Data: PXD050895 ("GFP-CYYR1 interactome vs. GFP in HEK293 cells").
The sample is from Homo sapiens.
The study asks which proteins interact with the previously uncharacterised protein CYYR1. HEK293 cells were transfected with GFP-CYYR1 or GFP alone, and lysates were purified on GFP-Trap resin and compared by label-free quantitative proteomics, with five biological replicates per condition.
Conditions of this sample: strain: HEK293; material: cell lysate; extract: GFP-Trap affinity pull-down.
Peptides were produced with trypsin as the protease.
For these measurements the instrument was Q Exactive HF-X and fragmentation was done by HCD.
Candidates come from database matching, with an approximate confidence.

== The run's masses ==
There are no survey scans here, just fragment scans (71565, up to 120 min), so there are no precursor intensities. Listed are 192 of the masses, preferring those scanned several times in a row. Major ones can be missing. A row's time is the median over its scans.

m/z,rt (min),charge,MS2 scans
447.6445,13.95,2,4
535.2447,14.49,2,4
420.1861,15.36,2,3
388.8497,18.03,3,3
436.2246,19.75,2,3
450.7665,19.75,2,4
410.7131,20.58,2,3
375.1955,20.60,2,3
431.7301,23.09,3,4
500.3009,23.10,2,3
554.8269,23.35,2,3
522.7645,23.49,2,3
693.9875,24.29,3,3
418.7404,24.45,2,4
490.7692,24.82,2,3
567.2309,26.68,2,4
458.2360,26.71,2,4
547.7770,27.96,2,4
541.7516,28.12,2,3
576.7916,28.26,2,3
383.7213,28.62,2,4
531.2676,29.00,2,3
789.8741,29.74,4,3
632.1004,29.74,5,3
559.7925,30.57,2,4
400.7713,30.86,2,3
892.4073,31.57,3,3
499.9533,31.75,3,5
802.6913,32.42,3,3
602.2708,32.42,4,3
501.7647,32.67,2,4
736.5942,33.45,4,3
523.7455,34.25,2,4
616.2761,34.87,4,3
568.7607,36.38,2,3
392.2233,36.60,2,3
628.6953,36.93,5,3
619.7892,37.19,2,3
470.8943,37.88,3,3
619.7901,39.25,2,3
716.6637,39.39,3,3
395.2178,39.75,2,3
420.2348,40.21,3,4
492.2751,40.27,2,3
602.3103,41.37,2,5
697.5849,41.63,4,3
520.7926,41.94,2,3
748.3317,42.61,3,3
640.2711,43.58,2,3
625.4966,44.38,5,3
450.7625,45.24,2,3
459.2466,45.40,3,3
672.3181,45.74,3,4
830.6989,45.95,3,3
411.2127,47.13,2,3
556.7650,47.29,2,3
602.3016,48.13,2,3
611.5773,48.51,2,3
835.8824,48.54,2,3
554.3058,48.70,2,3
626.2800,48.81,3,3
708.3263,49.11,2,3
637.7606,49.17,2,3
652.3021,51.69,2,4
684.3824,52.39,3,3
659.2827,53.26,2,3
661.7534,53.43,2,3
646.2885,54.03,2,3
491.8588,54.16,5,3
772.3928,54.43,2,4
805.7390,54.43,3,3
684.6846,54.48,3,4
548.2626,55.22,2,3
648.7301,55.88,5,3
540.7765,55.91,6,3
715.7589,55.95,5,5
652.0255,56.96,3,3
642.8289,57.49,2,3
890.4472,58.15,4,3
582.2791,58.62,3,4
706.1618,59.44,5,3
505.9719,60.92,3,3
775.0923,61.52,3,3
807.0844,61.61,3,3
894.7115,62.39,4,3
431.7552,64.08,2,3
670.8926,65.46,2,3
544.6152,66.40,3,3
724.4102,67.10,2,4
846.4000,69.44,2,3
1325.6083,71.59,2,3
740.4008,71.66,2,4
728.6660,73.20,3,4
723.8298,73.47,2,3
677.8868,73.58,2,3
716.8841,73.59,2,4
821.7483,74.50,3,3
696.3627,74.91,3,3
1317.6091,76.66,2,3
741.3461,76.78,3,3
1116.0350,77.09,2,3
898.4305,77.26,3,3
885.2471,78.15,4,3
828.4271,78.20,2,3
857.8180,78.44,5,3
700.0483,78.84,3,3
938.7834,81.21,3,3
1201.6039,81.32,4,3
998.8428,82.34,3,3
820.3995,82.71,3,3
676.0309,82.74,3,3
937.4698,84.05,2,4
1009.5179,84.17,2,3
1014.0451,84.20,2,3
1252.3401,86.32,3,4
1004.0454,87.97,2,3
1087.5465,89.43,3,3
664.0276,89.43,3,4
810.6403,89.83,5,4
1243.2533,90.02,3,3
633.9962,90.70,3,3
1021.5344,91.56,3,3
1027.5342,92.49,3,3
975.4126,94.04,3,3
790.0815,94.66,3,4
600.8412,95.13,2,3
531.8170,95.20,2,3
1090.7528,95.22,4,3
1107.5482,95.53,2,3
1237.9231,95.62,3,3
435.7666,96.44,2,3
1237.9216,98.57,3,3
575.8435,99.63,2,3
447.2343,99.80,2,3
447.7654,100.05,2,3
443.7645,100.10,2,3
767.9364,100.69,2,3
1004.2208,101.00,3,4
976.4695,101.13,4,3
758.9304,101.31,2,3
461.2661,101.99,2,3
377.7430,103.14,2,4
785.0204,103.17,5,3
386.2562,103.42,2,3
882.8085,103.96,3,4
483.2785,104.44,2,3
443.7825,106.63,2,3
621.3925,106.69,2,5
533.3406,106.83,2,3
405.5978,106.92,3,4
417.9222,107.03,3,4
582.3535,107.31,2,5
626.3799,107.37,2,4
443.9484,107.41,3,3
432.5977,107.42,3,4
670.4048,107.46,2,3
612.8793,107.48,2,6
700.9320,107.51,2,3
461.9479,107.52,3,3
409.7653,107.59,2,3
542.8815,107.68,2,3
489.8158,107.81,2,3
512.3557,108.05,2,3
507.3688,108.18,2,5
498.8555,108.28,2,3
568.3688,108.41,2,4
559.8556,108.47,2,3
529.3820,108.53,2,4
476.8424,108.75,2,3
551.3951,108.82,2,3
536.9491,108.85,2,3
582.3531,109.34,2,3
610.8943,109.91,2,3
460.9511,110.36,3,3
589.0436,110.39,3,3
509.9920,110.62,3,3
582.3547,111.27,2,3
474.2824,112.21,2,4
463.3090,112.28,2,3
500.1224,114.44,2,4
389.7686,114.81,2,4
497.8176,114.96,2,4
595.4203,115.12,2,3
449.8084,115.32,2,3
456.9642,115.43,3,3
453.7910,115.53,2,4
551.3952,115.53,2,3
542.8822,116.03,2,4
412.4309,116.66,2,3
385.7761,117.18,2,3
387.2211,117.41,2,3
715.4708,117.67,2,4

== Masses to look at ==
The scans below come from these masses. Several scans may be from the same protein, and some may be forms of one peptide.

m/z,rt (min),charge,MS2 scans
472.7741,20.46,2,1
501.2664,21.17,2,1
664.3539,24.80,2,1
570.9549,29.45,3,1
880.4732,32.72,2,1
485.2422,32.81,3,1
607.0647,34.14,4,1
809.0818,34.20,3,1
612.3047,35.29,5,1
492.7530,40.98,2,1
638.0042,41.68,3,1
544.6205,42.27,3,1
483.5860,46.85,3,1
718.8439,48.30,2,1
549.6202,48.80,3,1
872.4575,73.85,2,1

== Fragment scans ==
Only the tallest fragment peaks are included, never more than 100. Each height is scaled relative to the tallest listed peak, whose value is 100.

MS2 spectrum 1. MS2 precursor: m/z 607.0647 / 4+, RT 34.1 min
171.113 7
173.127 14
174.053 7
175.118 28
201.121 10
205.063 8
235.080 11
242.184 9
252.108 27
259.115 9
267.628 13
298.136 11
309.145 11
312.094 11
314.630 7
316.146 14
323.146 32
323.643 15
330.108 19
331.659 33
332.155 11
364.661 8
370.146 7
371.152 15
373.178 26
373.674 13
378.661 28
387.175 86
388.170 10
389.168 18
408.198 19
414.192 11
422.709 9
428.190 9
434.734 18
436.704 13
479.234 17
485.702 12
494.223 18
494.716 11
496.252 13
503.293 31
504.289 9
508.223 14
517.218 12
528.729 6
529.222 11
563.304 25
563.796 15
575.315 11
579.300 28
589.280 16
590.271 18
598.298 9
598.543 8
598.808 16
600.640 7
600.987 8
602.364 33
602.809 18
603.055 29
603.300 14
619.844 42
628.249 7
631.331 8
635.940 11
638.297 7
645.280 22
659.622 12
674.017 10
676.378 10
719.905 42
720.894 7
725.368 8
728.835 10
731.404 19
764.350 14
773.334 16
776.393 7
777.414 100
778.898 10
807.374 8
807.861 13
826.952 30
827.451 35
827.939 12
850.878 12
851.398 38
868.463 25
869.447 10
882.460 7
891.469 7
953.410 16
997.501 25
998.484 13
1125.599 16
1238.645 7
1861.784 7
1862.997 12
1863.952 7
Peak assignments: 173.127 internal-SI-CO, 175.118 y1, 201.121 internal-SI, 235.080 b2-NH3, 242.184 internal-IK, 252.108 b2, 259.115 b4(2+), 314.630 b5-NH3(2+), 323.146 b5(2+), 371.152 b3-H2O, 378.661 b6-NH3(2+), 387.175 b6(2+), 389.168 b3, 428.190 b7-NH3(2+), 434.734 y7(2+), 436.704 b7(2+), 485.702 b8-NH3(2+), 494.223 b8(2+), 503.293 y4, 517.218 b4, 528.729 b9-H2O(2+), 529.222 b9-NH3(2+), 563.304 y9(2+), 602.364 y5, 602.809 precursor-NH3(4+), 603.055 precursor-NH3(4+)+i, 603.300 precursor-NH3(4+)+2i, 619.844 y10(2+), 628.249 b5-NH3, 645.280 b5, 676.378 y11(2+), 719.905 y12(2+), 731.404 y6, 773.334 b6, 777.414 y13(2+), 826.952 y14(2+), 827.451 y14(2+)+i, 868.463 y7, 882.460 y15-NH3(2+), 997.501 y8, 1125.599 y9
Peptide: NHHQQQVDSIIKEHEVSIQR
Assignment confidence: 99%
Also possible: none

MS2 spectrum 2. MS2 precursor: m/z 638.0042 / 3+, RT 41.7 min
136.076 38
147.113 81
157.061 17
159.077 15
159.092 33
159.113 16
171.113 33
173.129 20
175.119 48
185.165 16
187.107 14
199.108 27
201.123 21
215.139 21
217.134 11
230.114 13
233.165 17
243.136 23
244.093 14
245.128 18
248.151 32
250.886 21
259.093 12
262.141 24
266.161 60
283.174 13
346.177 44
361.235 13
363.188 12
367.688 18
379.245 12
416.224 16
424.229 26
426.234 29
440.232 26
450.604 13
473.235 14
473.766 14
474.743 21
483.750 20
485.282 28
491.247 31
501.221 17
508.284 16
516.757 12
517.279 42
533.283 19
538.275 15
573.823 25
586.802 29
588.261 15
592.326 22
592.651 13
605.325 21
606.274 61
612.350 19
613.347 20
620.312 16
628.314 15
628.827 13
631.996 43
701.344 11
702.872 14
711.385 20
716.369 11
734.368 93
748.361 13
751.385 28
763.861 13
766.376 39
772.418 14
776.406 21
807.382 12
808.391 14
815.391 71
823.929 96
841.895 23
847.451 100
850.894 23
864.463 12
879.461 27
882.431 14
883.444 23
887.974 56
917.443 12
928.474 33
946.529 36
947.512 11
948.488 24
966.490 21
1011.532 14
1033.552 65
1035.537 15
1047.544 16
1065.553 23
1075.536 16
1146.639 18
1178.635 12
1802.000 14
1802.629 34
Peak assignments: 147.113 y1, 159.113 internal-SV-CO, 173.129 internal-LS-CO, 187.107 internal-SV, 201.123 internal-LS, 215.139 internal-LE-CO, 230.114 internal-QT, 243.136 internal-LE, 244.093 internal-DQ, 248.151 b2-H2O, 259.093 internal-EE, 262.141 y2, 266.161 b2, 361.235 b3-H2O, 363.188 y3, 367.688 y6(2+), 379.245 b3, 424.229 y7(2+), 440.232 b7(2+), 473.235 y4-H2O, 473.766 y8(2+), 474.743 b8-H2O(2+), 483.750 b8(2+), 491.247 y4, 501.221 internal-LEEE, 508.284 b4, 517.279 y9(2+), 533.283 b9(2+), 573.823 y10(2+), 588.261 y5-H2O, 606.274 y5, 620.312 b5-NH3, 631.996 precursor-H2O(3+), 702.872 y12(2+), 711.385 b12(2+), 734.368 y6, 748.361 b6-H2O, 766.376 b6, 823.929 y14(2+), 847.451 y7, 879.461 b7, 883.444 b15(2+), 887.974 y15(2+), 946.529 y8, 948.488 b8-H2O, 966.490 b8, 1033.552 y9, 1047.544 b9-H2O, 1065.553 b9, 1146.639 y10, 1178.635 b10
Peptide: HKLEEELSVLKDQTDK
Assignment confidence: 99%
Also possible: none

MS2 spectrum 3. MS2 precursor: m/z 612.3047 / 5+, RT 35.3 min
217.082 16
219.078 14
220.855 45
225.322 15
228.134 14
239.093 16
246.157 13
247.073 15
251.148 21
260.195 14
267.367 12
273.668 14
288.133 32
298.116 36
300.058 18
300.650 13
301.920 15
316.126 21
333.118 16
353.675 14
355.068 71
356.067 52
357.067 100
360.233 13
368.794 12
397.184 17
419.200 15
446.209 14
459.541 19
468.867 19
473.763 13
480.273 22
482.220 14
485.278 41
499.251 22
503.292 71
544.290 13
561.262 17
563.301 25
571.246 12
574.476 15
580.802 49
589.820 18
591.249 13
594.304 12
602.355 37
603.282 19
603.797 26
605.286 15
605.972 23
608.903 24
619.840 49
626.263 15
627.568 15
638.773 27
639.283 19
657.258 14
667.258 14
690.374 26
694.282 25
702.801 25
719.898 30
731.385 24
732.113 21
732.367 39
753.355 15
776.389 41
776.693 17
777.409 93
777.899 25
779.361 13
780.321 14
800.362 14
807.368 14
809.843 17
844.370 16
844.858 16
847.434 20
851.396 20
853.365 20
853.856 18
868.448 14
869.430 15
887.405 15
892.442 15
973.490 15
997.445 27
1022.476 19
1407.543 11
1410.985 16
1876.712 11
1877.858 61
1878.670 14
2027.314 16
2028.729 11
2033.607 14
Peak assignments: 219.078 a2, 247.073 b2, 468.867 b11(3+), 480.273 y12(3+), 485.278 y4-H2O, 499.251 y8(2+), 503.292 y4, 563.301 y9(2+), 602.355 y5, 619.840 y10(2+), 638.773 b10(2+), 694.282 b11-NH3(2+), 702.801 b11(2+), 719.898 y12(2+), 731.385 y6, 777.409 y13(2+), 809.843 b13(2+), 844.370 b14-H2O(2+), 844.858 b14-NH3(2+), 853.365 b14(2+), 868.448 y7
Peptide: MDEQKNHHQQQVDSIIKEHEVSIQR as its M+1 isotope
Assignment confidence: 99%
Also possible: none

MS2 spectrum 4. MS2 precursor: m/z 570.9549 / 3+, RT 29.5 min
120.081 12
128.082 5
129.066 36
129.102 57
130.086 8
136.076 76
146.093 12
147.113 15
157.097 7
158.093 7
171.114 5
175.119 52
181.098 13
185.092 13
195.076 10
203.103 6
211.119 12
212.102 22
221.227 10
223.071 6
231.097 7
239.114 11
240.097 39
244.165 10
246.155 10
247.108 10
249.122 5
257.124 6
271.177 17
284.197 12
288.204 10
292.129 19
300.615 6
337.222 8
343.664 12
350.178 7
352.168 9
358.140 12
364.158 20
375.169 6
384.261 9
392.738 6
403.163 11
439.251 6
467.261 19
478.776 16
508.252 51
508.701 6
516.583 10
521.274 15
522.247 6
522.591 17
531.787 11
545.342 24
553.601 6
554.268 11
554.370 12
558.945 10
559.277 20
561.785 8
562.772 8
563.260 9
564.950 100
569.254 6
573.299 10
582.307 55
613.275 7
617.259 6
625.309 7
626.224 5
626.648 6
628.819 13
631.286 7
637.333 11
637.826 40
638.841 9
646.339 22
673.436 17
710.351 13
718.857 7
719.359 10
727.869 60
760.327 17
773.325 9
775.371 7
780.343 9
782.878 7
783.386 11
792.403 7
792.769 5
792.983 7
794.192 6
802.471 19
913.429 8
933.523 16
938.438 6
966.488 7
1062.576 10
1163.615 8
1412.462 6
Peak assignments: 129.102 y1-H2O, 130.086 y1-NH3, 136.076 Y immonium, 147.113 y1, 203.103 internal-TE-CO, 231.097 internal-TE, 239.114 b2-H2O, 240.097 b2-NH3, 257.124 b2, 292.129 internal-QY, 337.222 y5(2+), 392.738 y6-H2O(2+), 403.163 b3-NH3, 467.261 y7(2+), 531.787 y8(2+), 545.342 y4, 564.950 precursor-H2O(3+), 573.299 y9-H2O(2+), 582.307 y9(2+), 631.286 b5-H2O, 637.333 y10-H2O(2+), 637.826 y10-NH3(2+), 646.339 y10(2+), 673.436 y5, 718.857 y11-H2O(2+), 719.359 y11-NH3(2+), 727.869 y11(2+), 760.327 b6-H2O, 782.878 b12(2+), 783.386 y12-NH3(2+), 802.471 y6, 933.523 y7, 1062.576 y8, 1163.615 y9
Peptide: QQYQTEMEKLREK
Assignment confidence: 99%
Also possible: none

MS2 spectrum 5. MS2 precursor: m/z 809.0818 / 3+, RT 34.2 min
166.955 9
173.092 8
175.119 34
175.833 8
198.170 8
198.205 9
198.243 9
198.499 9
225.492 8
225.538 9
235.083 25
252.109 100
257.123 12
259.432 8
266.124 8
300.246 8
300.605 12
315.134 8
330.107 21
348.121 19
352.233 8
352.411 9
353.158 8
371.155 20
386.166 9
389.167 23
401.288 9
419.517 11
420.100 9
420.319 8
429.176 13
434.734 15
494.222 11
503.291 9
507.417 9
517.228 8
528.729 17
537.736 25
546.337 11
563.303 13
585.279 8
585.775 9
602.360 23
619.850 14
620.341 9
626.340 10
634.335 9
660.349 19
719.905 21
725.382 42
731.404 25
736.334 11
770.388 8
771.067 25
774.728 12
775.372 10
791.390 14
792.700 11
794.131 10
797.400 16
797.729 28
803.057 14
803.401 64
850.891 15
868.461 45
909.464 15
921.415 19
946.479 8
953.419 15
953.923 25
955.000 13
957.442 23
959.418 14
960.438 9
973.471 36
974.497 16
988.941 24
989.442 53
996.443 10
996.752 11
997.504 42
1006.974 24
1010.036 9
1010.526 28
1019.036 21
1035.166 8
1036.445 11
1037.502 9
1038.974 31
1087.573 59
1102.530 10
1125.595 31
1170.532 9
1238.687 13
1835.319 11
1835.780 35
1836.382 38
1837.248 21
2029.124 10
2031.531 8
The same neutral mass as scan 1, at another charge and at about the same time. The peaks in common include scan 1's y6, y7, y7(2+), y8, y9, y9(2+), y10(2+) and y12(2+).
Peak assignments: 175.119 y1, 235.083 b2-NH3, 252.109 b2, 257.123 internal-QQ, 266.124 internal-HQ, 371.155 b3-H2O, 389.167 b3, 434.734 y7(2+), 494.222 b8(2+), 503.291 y4, 517.228 b4, 528.729 b9-H2O(2+), 537.736 b9(2+), 563.303 y9(2+), 585.279 b10-H2O(2+), 585.775 b10-H2O(2+)+i, 602.360 y5, 619.850 y10(2+), 719.905 y12(2+), 725.382 y18(3+), 731.404 y6, 770.388 b13-H2O(2+), 771.067 y19(3+), 803.401 precursor-NH3(3+), 868.461 y7, 955.000 y16(2+), 997.504 y8, 1010.036 y17-H2O(2+), 1010.526 y17-NH3(2+), 1019.036 y17(2+), 1087.573 y18(2+), 1125.595 y9, 1170.532 b10-NH3, 1238.687 y10
Peptide: NHHQQQVDSIIKEHEVSIQR
Assignment confidence: 99%
Also possible: none

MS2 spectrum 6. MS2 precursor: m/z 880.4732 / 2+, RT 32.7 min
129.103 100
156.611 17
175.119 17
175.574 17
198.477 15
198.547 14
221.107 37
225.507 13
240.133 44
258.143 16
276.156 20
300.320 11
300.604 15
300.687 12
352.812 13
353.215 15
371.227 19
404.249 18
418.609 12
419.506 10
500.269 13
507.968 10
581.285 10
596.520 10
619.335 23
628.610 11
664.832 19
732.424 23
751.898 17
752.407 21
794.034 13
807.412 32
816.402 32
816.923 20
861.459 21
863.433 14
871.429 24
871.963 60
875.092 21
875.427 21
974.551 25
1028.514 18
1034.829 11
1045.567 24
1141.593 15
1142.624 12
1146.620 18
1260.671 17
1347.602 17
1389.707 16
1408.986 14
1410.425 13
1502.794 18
Peak assignments: 129.103 y1-H2O, 240.133 b2-H2O, 258.143 b2, 276.156 y2, 353.215 b3-H2O, 371.227 b3, 404.249 y3, 500.269 b4, 619.335 y5, 732.424 y6, 751.898 y13(2+), 807.412 b14(2+), 861.459 y7, 871.963 precursor-NH3(2+), 974.551 y8, 1028.514 b9, 1045.567 y9, 1141.593 b10, 1146.620 y10, 1260.671 y11, 1389.707 y12, 1502.794 y13
Peptide: KELENTALELSQKEK
Assignment confidence: 99%
Also possible: none

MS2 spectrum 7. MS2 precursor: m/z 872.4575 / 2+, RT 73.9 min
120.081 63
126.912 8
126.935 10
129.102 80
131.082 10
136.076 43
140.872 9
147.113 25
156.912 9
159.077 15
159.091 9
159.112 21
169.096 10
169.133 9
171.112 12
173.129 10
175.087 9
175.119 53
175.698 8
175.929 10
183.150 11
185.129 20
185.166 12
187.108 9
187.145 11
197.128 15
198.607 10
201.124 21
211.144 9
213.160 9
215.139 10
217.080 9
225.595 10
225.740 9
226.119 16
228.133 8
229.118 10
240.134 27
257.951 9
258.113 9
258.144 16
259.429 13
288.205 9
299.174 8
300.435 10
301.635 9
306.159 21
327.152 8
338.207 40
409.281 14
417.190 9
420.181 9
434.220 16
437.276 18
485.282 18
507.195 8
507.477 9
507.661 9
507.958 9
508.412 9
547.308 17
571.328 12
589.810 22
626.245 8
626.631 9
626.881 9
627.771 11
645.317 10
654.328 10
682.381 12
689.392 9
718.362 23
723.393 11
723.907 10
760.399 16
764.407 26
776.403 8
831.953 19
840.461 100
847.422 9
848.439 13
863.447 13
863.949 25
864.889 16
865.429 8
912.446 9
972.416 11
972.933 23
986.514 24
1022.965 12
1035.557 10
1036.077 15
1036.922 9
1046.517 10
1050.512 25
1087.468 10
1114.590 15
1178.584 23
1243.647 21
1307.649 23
Peak assignments: 175.119 y1, 197.128 a2, 306.159 y2, 338.207 b3, 409.281 a4, 417.190 y3-NH3, 434.220 y3, 437.276 b4, 547.308 y4, 589.810 y9(2+), 645.317 y10-H2O(2+), 654.328 y10(2+), 760.399 y12(2+), 776.403 b13-H2O(2+), 840.461 precursor-CH4SO(2+), 863.447 precursor-H2O(2+), 863.949 precursor-NH3(2+), 986.514 y8-CH4SO, 1050.512 y8, 1243.647 y10-CH4SO, 1307.649 y10
Peptide: [Gln->pyro-Glu]-QILVEKENM[Oxidation]ILQMR
Assignment confidence: 99%
Also possible: none

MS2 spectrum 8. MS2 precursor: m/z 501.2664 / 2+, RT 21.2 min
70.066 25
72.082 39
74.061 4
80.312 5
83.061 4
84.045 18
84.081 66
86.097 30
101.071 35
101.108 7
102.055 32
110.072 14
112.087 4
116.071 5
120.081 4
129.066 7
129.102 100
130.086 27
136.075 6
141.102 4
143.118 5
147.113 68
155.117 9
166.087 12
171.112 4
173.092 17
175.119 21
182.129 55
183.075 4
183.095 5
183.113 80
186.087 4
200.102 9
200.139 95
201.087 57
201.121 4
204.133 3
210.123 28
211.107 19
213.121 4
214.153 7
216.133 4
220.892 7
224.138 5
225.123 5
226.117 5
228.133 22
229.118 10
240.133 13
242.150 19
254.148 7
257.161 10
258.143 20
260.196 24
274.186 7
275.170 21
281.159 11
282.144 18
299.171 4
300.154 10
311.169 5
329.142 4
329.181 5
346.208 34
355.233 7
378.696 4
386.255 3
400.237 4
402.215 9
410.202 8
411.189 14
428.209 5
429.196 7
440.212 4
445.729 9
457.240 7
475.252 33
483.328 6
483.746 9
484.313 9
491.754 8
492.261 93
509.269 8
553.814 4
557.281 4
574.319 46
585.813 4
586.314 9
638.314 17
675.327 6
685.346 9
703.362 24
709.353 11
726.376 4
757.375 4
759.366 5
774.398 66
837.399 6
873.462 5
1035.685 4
Peak assignments: 72.082 V immonium, 84.045 E-H2O immonium, 84.081 K-NH3 immonium, 101.071 a1, 101.108 K immonium, 102.055 E immonium, 129.102 y1-H2O, 130.086 y1-NH3, 143.118 internal-VA-CO, 147.113 y1, 171.112 internal-VA, 173.092 internal-AE-CO, 183.075 internal-AE-H2O, 200.102 internal-AQ, 200.139 a2, 201.087 internal-AE, 201.121 internal-EV-CO, 210.123 b2-H2O, 211.107 b2-NH3, 228.133 b2, 229.118 internal-EV, 257.161 y2-H2O, 258.143 y2-NH3, 275.170 y2, 281.159 b3-H2O, 282.144 b3-NH3, 299.171 b3, 300.154 internal-VAE, 329.181 y3-NH3, 346.208 y3, 378.696 y7-H2O(2+), 410.202 b4-H2O, 411.189 b4-NH3, 428.209 b4, 429.196 internal-AEVE, 457.240 y4-H2O, 475.252 y4, 492.261 precursor-H2O(2+), 509.269 b5-H2O, 574.319 y5, 638.314 b6-H2O, 685.346 y6-H2O, 703.362 y6, 709.353 b7-H2O, 757.375 y7-NH3, 774.398 y7, 873.462 y8
Peptide: QVAEVEAQK
Assignment confidence: 99%
Also possible: none

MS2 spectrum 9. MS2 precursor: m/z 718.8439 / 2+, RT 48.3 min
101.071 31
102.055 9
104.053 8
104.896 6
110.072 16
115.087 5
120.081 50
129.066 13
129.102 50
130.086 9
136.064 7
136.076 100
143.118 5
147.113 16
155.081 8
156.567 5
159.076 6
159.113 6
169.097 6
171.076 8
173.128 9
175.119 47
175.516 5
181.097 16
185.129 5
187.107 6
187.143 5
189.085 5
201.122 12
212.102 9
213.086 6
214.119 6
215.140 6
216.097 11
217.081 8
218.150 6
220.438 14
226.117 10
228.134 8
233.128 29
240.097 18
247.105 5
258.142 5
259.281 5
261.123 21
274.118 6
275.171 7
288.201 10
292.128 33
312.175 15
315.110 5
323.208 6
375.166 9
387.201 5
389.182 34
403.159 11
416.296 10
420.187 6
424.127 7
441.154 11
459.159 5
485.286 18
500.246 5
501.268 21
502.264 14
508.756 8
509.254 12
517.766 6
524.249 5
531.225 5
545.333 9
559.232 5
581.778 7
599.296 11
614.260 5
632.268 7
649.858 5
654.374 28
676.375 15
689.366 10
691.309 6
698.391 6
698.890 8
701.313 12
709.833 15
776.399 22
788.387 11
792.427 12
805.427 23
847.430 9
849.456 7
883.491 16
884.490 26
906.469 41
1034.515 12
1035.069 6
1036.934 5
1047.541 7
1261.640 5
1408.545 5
Peak assignments: 101.071 Q immonium, 102.055 E immonium, 104.053 M immonium, 136.076 Y immonium, 175.119 y1, 212.102 a2, 240.097 b2, 288.201 y2, 375.166 a3, 389.182 internal-MEK, 403.159 b3, 416.296 y3, 420.187 internal-QYQ, 502.264 internal-MEKL, 508.756 y8-H2O(2+), 509.254 y8-NH3(2+), 517.766 y8(2+), 531.225 b4, 545.333 y4, 599.296 y9(2+), 614.260 b5-H2O, 632.268 b5, 676.375 y5, 709.833 precursor-H2O(2+), 788.387 y6-NH3, 805.427 y6, 906.469 y7, 1034.515 y8
Peptide: [Gln->pyro-Glu]-QQYQTEMEKLR
Assignment confidence: 99%
Also possible: none

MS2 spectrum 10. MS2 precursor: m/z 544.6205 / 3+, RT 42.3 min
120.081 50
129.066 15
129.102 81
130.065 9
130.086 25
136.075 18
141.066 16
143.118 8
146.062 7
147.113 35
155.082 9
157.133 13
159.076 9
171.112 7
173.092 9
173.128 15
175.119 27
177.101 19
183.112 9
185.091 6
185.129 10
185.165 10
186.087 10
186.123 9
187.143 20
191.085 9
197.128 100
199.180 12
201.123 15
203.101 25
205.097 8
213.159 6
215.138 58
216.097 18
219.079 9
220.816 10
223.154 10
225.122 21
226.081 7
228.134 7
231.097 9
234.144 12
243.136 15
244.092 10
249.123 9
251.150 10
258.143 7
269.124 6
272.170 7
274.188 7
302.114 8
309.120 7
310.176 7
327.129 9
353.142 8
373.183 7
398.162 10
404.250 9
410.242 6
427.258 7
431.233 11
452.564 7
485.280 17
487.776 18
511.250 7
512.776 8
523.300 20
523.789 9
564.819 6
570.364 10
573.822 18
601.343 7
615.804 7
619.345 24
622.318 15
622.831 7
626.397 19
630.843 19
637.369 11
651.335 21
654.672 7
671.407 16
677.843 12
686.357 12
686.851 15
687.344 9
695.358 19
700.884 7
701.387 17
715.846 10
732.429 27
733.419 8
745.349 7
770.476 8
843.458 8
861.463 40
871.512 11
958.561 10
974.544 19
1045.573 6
Compared with scan 6, the neutral mass is about 128.09 Da lighter. Shared peaks include scan 6's y3, y5, y6, y7, y8 and y9. Moved by the same mass: scan 6's b3 to 243.136 (b2 here).
Peak assignments: 129.102 y1-H2O, 130.086 y1-NH3, 147.113 y1, 215.138 a2, 225.122 b2-H2O, 243.136 b2, 258.143 y2-H2O, 310.176 y5(2+), 404.250 y3, 427.258 internal-ALEL, 431.233 y7(2+), 487.776 y8(2+), 523.300 y9(2+), 564.819 y10-H2O(2+), 573.822 y10(2+), 619.345 y5, 622.318 y11-NH3(2+), 630.843 y11(2+), 686.357 y12-H2O(2+), 686.851 y12-NH3(2+), 695.358 y12(2+), 732.429 y6, 843.458 y7-H2O, 861.463 y7, 974.544 y8, 1045.573 y9
Peptide: ELENTALELSQKEK
Assignment confidence: 99%
Also possible: none

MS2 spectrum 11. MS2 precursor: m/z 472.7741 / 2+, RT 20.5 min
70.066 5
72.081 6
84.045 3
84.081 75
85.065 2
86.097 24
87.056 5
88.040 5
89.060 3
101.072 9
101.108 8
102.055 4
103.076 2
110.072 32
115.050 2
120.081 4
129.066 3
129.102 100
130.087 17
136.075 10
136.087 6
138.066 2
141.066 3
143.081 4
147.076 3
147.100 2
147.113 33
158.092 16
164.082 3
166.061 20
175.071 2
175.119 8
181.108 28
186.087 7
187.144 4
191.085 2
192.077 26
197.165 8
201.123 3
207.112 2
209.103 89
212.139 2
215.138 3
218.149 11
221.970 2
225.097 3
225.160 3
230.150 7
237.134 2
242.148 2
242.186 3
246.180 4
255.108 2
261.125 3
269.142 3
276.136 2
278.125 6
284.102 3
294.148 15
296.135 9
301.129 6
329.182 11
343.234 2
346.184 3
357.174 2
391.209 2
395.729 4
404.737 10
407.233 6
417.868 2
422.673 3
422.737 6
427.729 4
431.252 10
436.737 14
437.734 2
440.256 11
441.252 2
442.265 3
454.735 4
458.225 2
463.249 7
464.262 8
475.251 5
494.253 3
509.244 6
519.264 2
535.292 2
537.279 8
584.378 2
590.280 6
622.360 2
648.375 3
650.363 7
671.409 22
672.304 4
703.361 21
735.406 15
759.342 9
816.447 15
Peak assignments: 84.045 E-H2O immonium, 84.081 K-NH3 immonium, 86.097 L/I immonium, 88.040 D immonium, 101.072 Q immonium, 101.108 a1, 102.055 E immonium, 129.102 y1-H2O, 130.087 y1-NH3, 147.113 y1, 201.123 y2-NH3, 218.149 y2, 225.160 b2-NH3, 242.186 b2, 329.182 y3-H2O, 391.209 b7-NH3(2+), 458.225 y4-NH3, 464.262 precursor-NH3(2+), 475.251 y4, 590.280 y5, 703.361 y6, 816.447 y7
Peptide: KLLDQEAK
Assignment confidence: 99%
Also possible: none
Probable second peptide in the scan: AHSIQIM[Oxidation]K (2+), giving 209.103 b2, 294.148 y2, 296.135 b3, 407.233 y3, 535.292 y4, 537.279 b5, 648.375 y5, 650.363 b6, 735.406 y6

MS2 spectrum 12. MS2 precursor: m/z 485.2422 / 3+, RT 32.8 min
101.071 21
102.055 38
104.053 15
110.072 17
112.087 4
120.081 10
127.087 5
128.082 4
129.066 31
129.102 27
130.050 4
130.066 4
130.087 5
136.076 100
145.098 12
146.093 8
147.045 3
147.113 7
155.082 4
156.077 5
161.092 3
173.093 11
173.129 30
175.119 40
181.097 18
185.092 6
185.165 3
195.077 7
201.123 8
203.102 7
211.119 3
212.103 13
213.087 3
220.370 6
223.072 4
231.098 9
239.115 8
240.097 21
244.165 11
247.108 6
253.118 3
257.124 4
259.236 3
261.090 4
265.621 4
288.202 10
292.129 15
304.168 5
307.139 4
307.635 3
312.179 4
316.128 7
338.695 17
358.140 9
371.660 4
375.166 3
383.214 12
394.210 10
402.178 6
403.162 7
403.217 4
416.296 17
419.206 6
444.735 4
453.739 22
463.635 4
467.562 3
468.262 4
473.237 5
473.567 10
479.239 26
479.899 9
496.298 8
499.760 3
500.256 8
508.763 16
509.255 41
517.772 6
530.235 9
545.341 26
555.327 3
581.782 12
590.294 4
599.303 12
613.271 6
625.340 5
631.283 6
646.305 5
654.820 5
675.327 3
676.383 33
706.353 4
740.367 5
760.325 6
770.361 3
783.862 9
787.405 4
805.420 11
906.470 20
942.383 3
Against scan 9, the neutral mass is about 17.03 Da heavier. Recurring here: scan 9's y2, y3, y4, y5, y6, y7, y8(2+) and y9(2+). Moved by the same mass: that scan's b2 to 257.124.
Peak assignments: 101.071 a1, 102.055 E immonium, 104.053 M immonium, 112.087 R-NH3 immonium, 136.076 Y immonium, 175.119 y1, 203.102 internal-TE-CO, 213.087 internal-TE-H2O, 231.098 internal-TE, 239.115 b2-H2O, 240.097 b2-NH3, 257.124 b2, 261.090 internal-EM, 288.202 y2, 292.129 internal-QY, 338.695 y5(2+), 394.210 y6-H2O(2+), 402.178 b3-H2O, 403.162 b3-NH3, 403.217 y6(2+), 416.296 y3, 444.735 y7-H2O(2+), 453.739 y7(2+), 479.239 precursor-H2O(3+), 508.763 y8-H2O(2+), 509.255 y8-NH3(2+), 517.772 y8(2+), 530.235 b4-H2O, 545.341 y4, 590.294 y9-H2O(2+), 599.303 y9(2+), 631.283 b5-H2O, 654.820 y10-NH3(2+), 676.383 y5, 760.325 b6-H2O, 787.405 y6-H2O, 805.420 y6, 906.470 y7
Peptide: QQYQTEMEKLR
Assignment confidence: 99%
Also possible: none
Probable second peptide in the scan: ATSLGRPEEEEDELAHR (4+), giving 173.093 b2, 312.179 y2, 383.214 y3, 496.298 y4, 625.340 y5, 740.367 y6

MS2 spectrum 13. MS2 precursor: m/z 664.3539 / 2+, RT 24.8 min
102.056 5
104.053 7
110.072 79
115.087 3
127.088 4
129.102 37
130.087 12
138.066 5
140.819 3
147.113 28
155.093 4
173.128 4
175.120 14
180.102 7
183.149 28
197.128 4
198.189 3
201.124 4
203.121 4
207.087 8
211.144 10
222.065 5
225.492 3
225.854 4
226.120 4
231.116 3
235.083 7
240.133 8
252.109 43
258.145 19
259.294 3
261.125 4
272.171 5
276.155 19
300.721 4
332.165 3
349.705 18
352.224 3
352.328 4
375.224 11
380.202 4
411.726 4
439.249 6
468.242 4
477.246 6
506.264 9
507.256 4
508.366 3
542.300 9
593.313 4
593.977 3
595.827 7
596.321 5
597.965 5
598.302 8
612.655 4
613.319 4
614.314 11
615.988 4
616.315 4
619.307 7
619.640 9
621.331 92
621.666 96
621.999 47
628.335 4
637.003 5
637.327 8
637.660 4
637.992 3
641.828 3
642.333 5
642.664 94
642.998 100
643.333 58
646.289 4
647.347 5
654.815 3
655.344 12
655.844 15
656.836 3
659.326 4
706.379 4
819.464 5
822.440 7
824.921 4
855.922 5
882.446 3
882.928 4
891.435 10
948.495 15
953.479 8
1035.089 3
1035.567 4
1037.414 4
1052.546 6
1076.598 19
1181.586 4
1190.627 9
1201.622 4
Peak assignments: 102.056 E immonium, 104.053 M immonium, 110.072 H immonium, 129.102 y1-H2O, 130.087 y1-NH3, 147.113 y1, 235.083 b2-NH3, 252.109 b2, 258.145 y2-H2O, 276.155 y2, 332.165 internal-TVM, 375.224 y3, 380.202 b3, 411.726 b7(2+), 468.242 b8-H2O(2+), 477.246 b8(2+), 506.264 y4, 595.827 y10(2+), 655.344 precursor-H2O(2+), 655.844 precursor-NH3(2+), 706.379 y6, 819.464 y7, 822.440 b7, 948.495 y8, 953.479 b8, 1052.546 b9, 1076.598 y9, 1181.586 b10, 1190.627 y10
Peptide: HNKEITVMVEK
Assignment confidence: 99%
Also possible: none

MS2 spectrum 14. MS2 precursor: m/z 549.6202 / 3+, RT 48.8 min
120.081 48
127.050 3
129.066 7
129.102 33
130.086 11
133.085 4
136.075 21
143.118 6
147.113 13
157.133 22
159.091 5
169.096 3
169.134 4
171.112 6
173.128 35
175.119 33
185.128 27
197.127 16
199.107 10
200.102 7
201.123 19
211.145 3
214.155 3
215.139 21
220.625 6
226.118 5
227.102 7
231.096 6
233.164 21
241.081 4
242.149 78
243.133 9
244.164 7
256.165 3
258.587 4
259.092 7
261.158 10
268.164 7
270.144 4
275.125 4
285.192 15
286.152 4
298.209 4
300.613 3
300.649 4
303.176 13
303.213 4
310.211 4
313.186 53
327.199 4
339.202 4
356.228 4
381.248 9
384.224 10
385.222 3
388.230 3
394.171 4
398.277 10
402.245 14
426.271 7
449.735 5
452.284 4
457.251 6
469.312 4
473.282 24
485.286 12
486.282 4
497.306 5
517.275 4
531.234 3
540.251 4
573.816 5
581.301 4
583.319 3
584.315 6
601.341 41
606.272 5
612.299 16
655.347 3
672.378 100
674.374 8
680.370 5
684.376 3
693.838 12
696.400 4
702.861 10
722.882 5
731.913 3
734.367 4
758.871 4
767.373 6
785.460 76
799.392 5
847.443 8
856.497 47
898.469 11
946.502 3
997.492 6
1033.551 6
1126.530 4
Relative to scan 2, the neutral mass is about 265.15 Da lighter. Shared peaks include scan 2's y1, y5, y6, y7, y9, y9(2+), y10(2+) and y12(2+). Moved by the same mass: that scan's b4 to 243.133 (b2 here).
Peak assignments: 129.102 y1-H2O, 130.086 y1-NH3, 147.113 y1, 215.139 a2, 243.133 b2, 517.275 y9(2+), 573.816 y10(2+), 606.272 y5, 702.861 y12(2+), 734.367 y6, 758.871 y13-NH3(2+), 767.373 y13(2+), 847.443 y7, 946.502 y8, 1033.551 y9
Peptide: LEEELSVLKDQTDK
Assignment confidence: 90%
Also possible: none

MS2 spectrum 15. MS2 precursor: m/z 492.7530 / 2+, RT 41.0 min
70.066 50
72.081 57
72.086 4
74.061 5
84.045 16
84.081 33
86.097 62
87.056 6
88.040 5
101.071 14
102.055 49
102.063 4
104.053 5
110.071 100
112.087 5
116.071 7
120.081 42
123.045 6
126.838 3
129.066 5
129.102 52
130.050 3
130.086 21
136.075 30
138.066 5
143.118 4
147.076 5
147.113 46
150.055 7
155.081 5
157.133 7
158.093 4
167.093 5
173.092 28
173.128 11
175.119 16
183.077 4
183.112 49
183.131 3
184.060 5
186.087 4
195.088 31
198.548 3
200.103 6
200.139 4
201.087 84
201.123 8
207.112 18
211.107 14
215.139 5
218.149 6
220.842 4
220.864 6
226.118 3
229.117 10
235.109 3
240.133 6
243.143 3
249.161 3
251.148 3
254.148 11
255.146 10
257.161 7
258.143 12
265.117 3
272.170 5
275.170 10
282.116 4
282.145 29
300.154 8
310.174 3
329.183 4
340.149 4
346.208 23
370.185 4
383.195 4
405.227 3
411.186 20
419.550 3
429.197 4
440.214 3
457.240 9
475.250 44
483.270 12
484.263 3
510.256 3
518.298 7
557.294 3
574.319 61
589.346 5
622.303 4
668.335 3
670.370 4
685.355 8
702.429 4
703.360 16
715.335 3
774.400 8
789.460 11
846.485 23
Relative to scan 8, the neutral mass is about 17.03 Da lighter. The peaks in common include scan 8's y1, y2, y3, y4, y5, y6 and y7. Shifted by that mass: scan 8's b2 to 211.107, b3 to 282.145, b4 to 411.186.
Peak assignments: 72.081 V immonium, 84.045 a1, 84.081 K-NH3 immonium, 101.071 Q immonium, 102.055 E immonium, 129.102 y1-H2O, 130.086 y1-NH3, 147.113 y1, 183.112 a2, 211.107 b2, 254.148 a3, 257.161 y2-H2O, 258.143 y2-NH3, 265.117 b3-NH3, 275.170 y2, 282.145 b3, 300.154 internal-VAE, 329.183 y3-NH3, 346.208 y3, 383.195 a4, 411.186 b4, 429.197 internal-AEVE, 457.240 y4-H2O, 475.250 y4, 510.256 b5, 557.294 y5-NH3, 574.319 y5, 685.355 y6-H2O, 703.360 y6, 774.400 y7
Peptide: [Gln->pyro-Glu]-QVAEVEAQK
Assignment confidence: 99%
Also possible: none
Probable second peptide in the scan: HGSLGFLPR (2+), giving 175.119 y1, 195.088 b2, 272.170 y2, 589.346 y5, 702.429 y6, 789.460 y7, 846.485 y8

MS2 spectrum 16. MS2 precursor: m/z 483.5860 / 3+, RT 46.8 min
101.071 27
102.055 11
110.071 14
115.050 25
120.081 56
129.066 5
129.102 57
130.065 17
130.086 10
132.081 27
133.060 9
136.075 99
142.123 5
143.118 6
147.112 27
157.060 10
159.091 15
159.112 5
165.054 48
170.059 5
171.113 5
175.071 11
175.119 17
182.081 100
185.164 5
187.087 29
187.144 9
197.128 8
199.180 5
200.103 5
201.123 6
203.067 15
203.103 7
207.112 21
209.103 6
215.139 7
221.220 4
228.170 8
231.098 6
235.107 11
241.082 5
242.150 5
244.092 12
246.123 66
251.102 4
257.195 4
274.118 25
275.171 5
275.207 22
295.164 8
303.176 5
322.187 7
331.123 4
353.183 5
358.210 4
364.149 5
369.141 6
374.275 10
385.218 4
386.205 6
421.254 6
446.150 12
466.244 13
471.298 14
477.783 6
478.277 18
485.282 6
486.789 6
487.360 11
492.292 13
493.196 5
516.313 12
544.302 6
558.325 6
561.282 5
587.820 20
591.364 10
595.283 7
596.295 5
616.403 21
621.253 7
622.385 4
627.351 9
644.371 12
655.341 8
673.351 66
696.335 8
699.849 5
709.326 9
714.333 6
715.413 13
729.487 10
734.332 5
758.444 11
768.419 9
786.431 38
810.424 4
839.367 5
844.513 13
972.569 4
Peak assignments: 101.071 Q immonium, 102.055 E immonium, 129.102 y1-H2O, 130.086 y1-NH3, 136.075 Y immonium, 147.112 y1, 207.112 a2, 235.107 b2, 275.171 y2, 358.210 y6(2+), 364.149 b3, 385.218 y3-H2O, 386.205 y3-NH3, 493.196 b4, 516.313 y4, 621.253 b5, 627.351 y5-NH3, 644.371 y5, 715.413 y6, 734.332 b6
Peptide: AYEEQLAQLQQK
Assignment confidence: 99%
Also possible: none

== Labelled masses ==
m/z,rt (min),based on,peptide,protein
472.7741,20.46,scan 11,KLLDQEAK,GOLGA4
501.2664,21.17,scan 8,QVAEVEAQK,GOLGA4
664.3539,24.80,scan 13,HNKEITVMVEK,GOLGA4
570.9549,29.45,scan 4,QQYQTEMEKLREK,GOLGA4
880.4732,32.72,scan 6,KELENTALELSQKEK,GOLGA4
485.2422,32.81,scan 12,QQYQTEMEKLR,GOLGA4
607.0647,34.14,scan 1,NHHQQQVDSIIKEHEVSIQR,GOLGA4
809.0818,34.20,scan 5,NHHQQQVDSIIKEHEVSIQR,GOLGA4
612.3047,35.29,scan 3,MDEQKNHHQQQVDSIIKEHEVSIQR as its M+1 isotope,GOLGA4
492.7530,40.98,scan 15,[Gln->pyro-Glu]-QVAEVEAQK,GOLGA4
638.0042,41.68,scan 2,HKLEEELSVLKDQTDK,GOLGA4
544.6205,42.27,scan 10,ELENTALELSQKEK,GOLGA4
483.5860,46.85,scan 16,AYEEQLAQLQQK,GOLGA4
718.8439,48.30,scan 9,[Gln->pyro-Glu]-QQYQTEMEKLR,GOLGA4
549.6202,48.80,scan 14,LEEELSVLKDQTDK,GOLGA4
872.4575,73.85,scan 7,[Gln->pyro-Glu]-QILVEKENM[Oxidation]ILQMR,GOLGA4

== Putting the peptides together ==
- Scans 1, 2, 3, 4, 5, 6, 7, 8, 9, 10, 11, 12, 13, 14, 15 and 16: 13 peptides of Golgin subfamily A member 4 (GOLGA4, Q13439). These scans cover residues 601-611, 636-648, 701-716, 725-749, 816-827, 841-849, 904-917, 973-980 and 983-997 of its 2230 residues.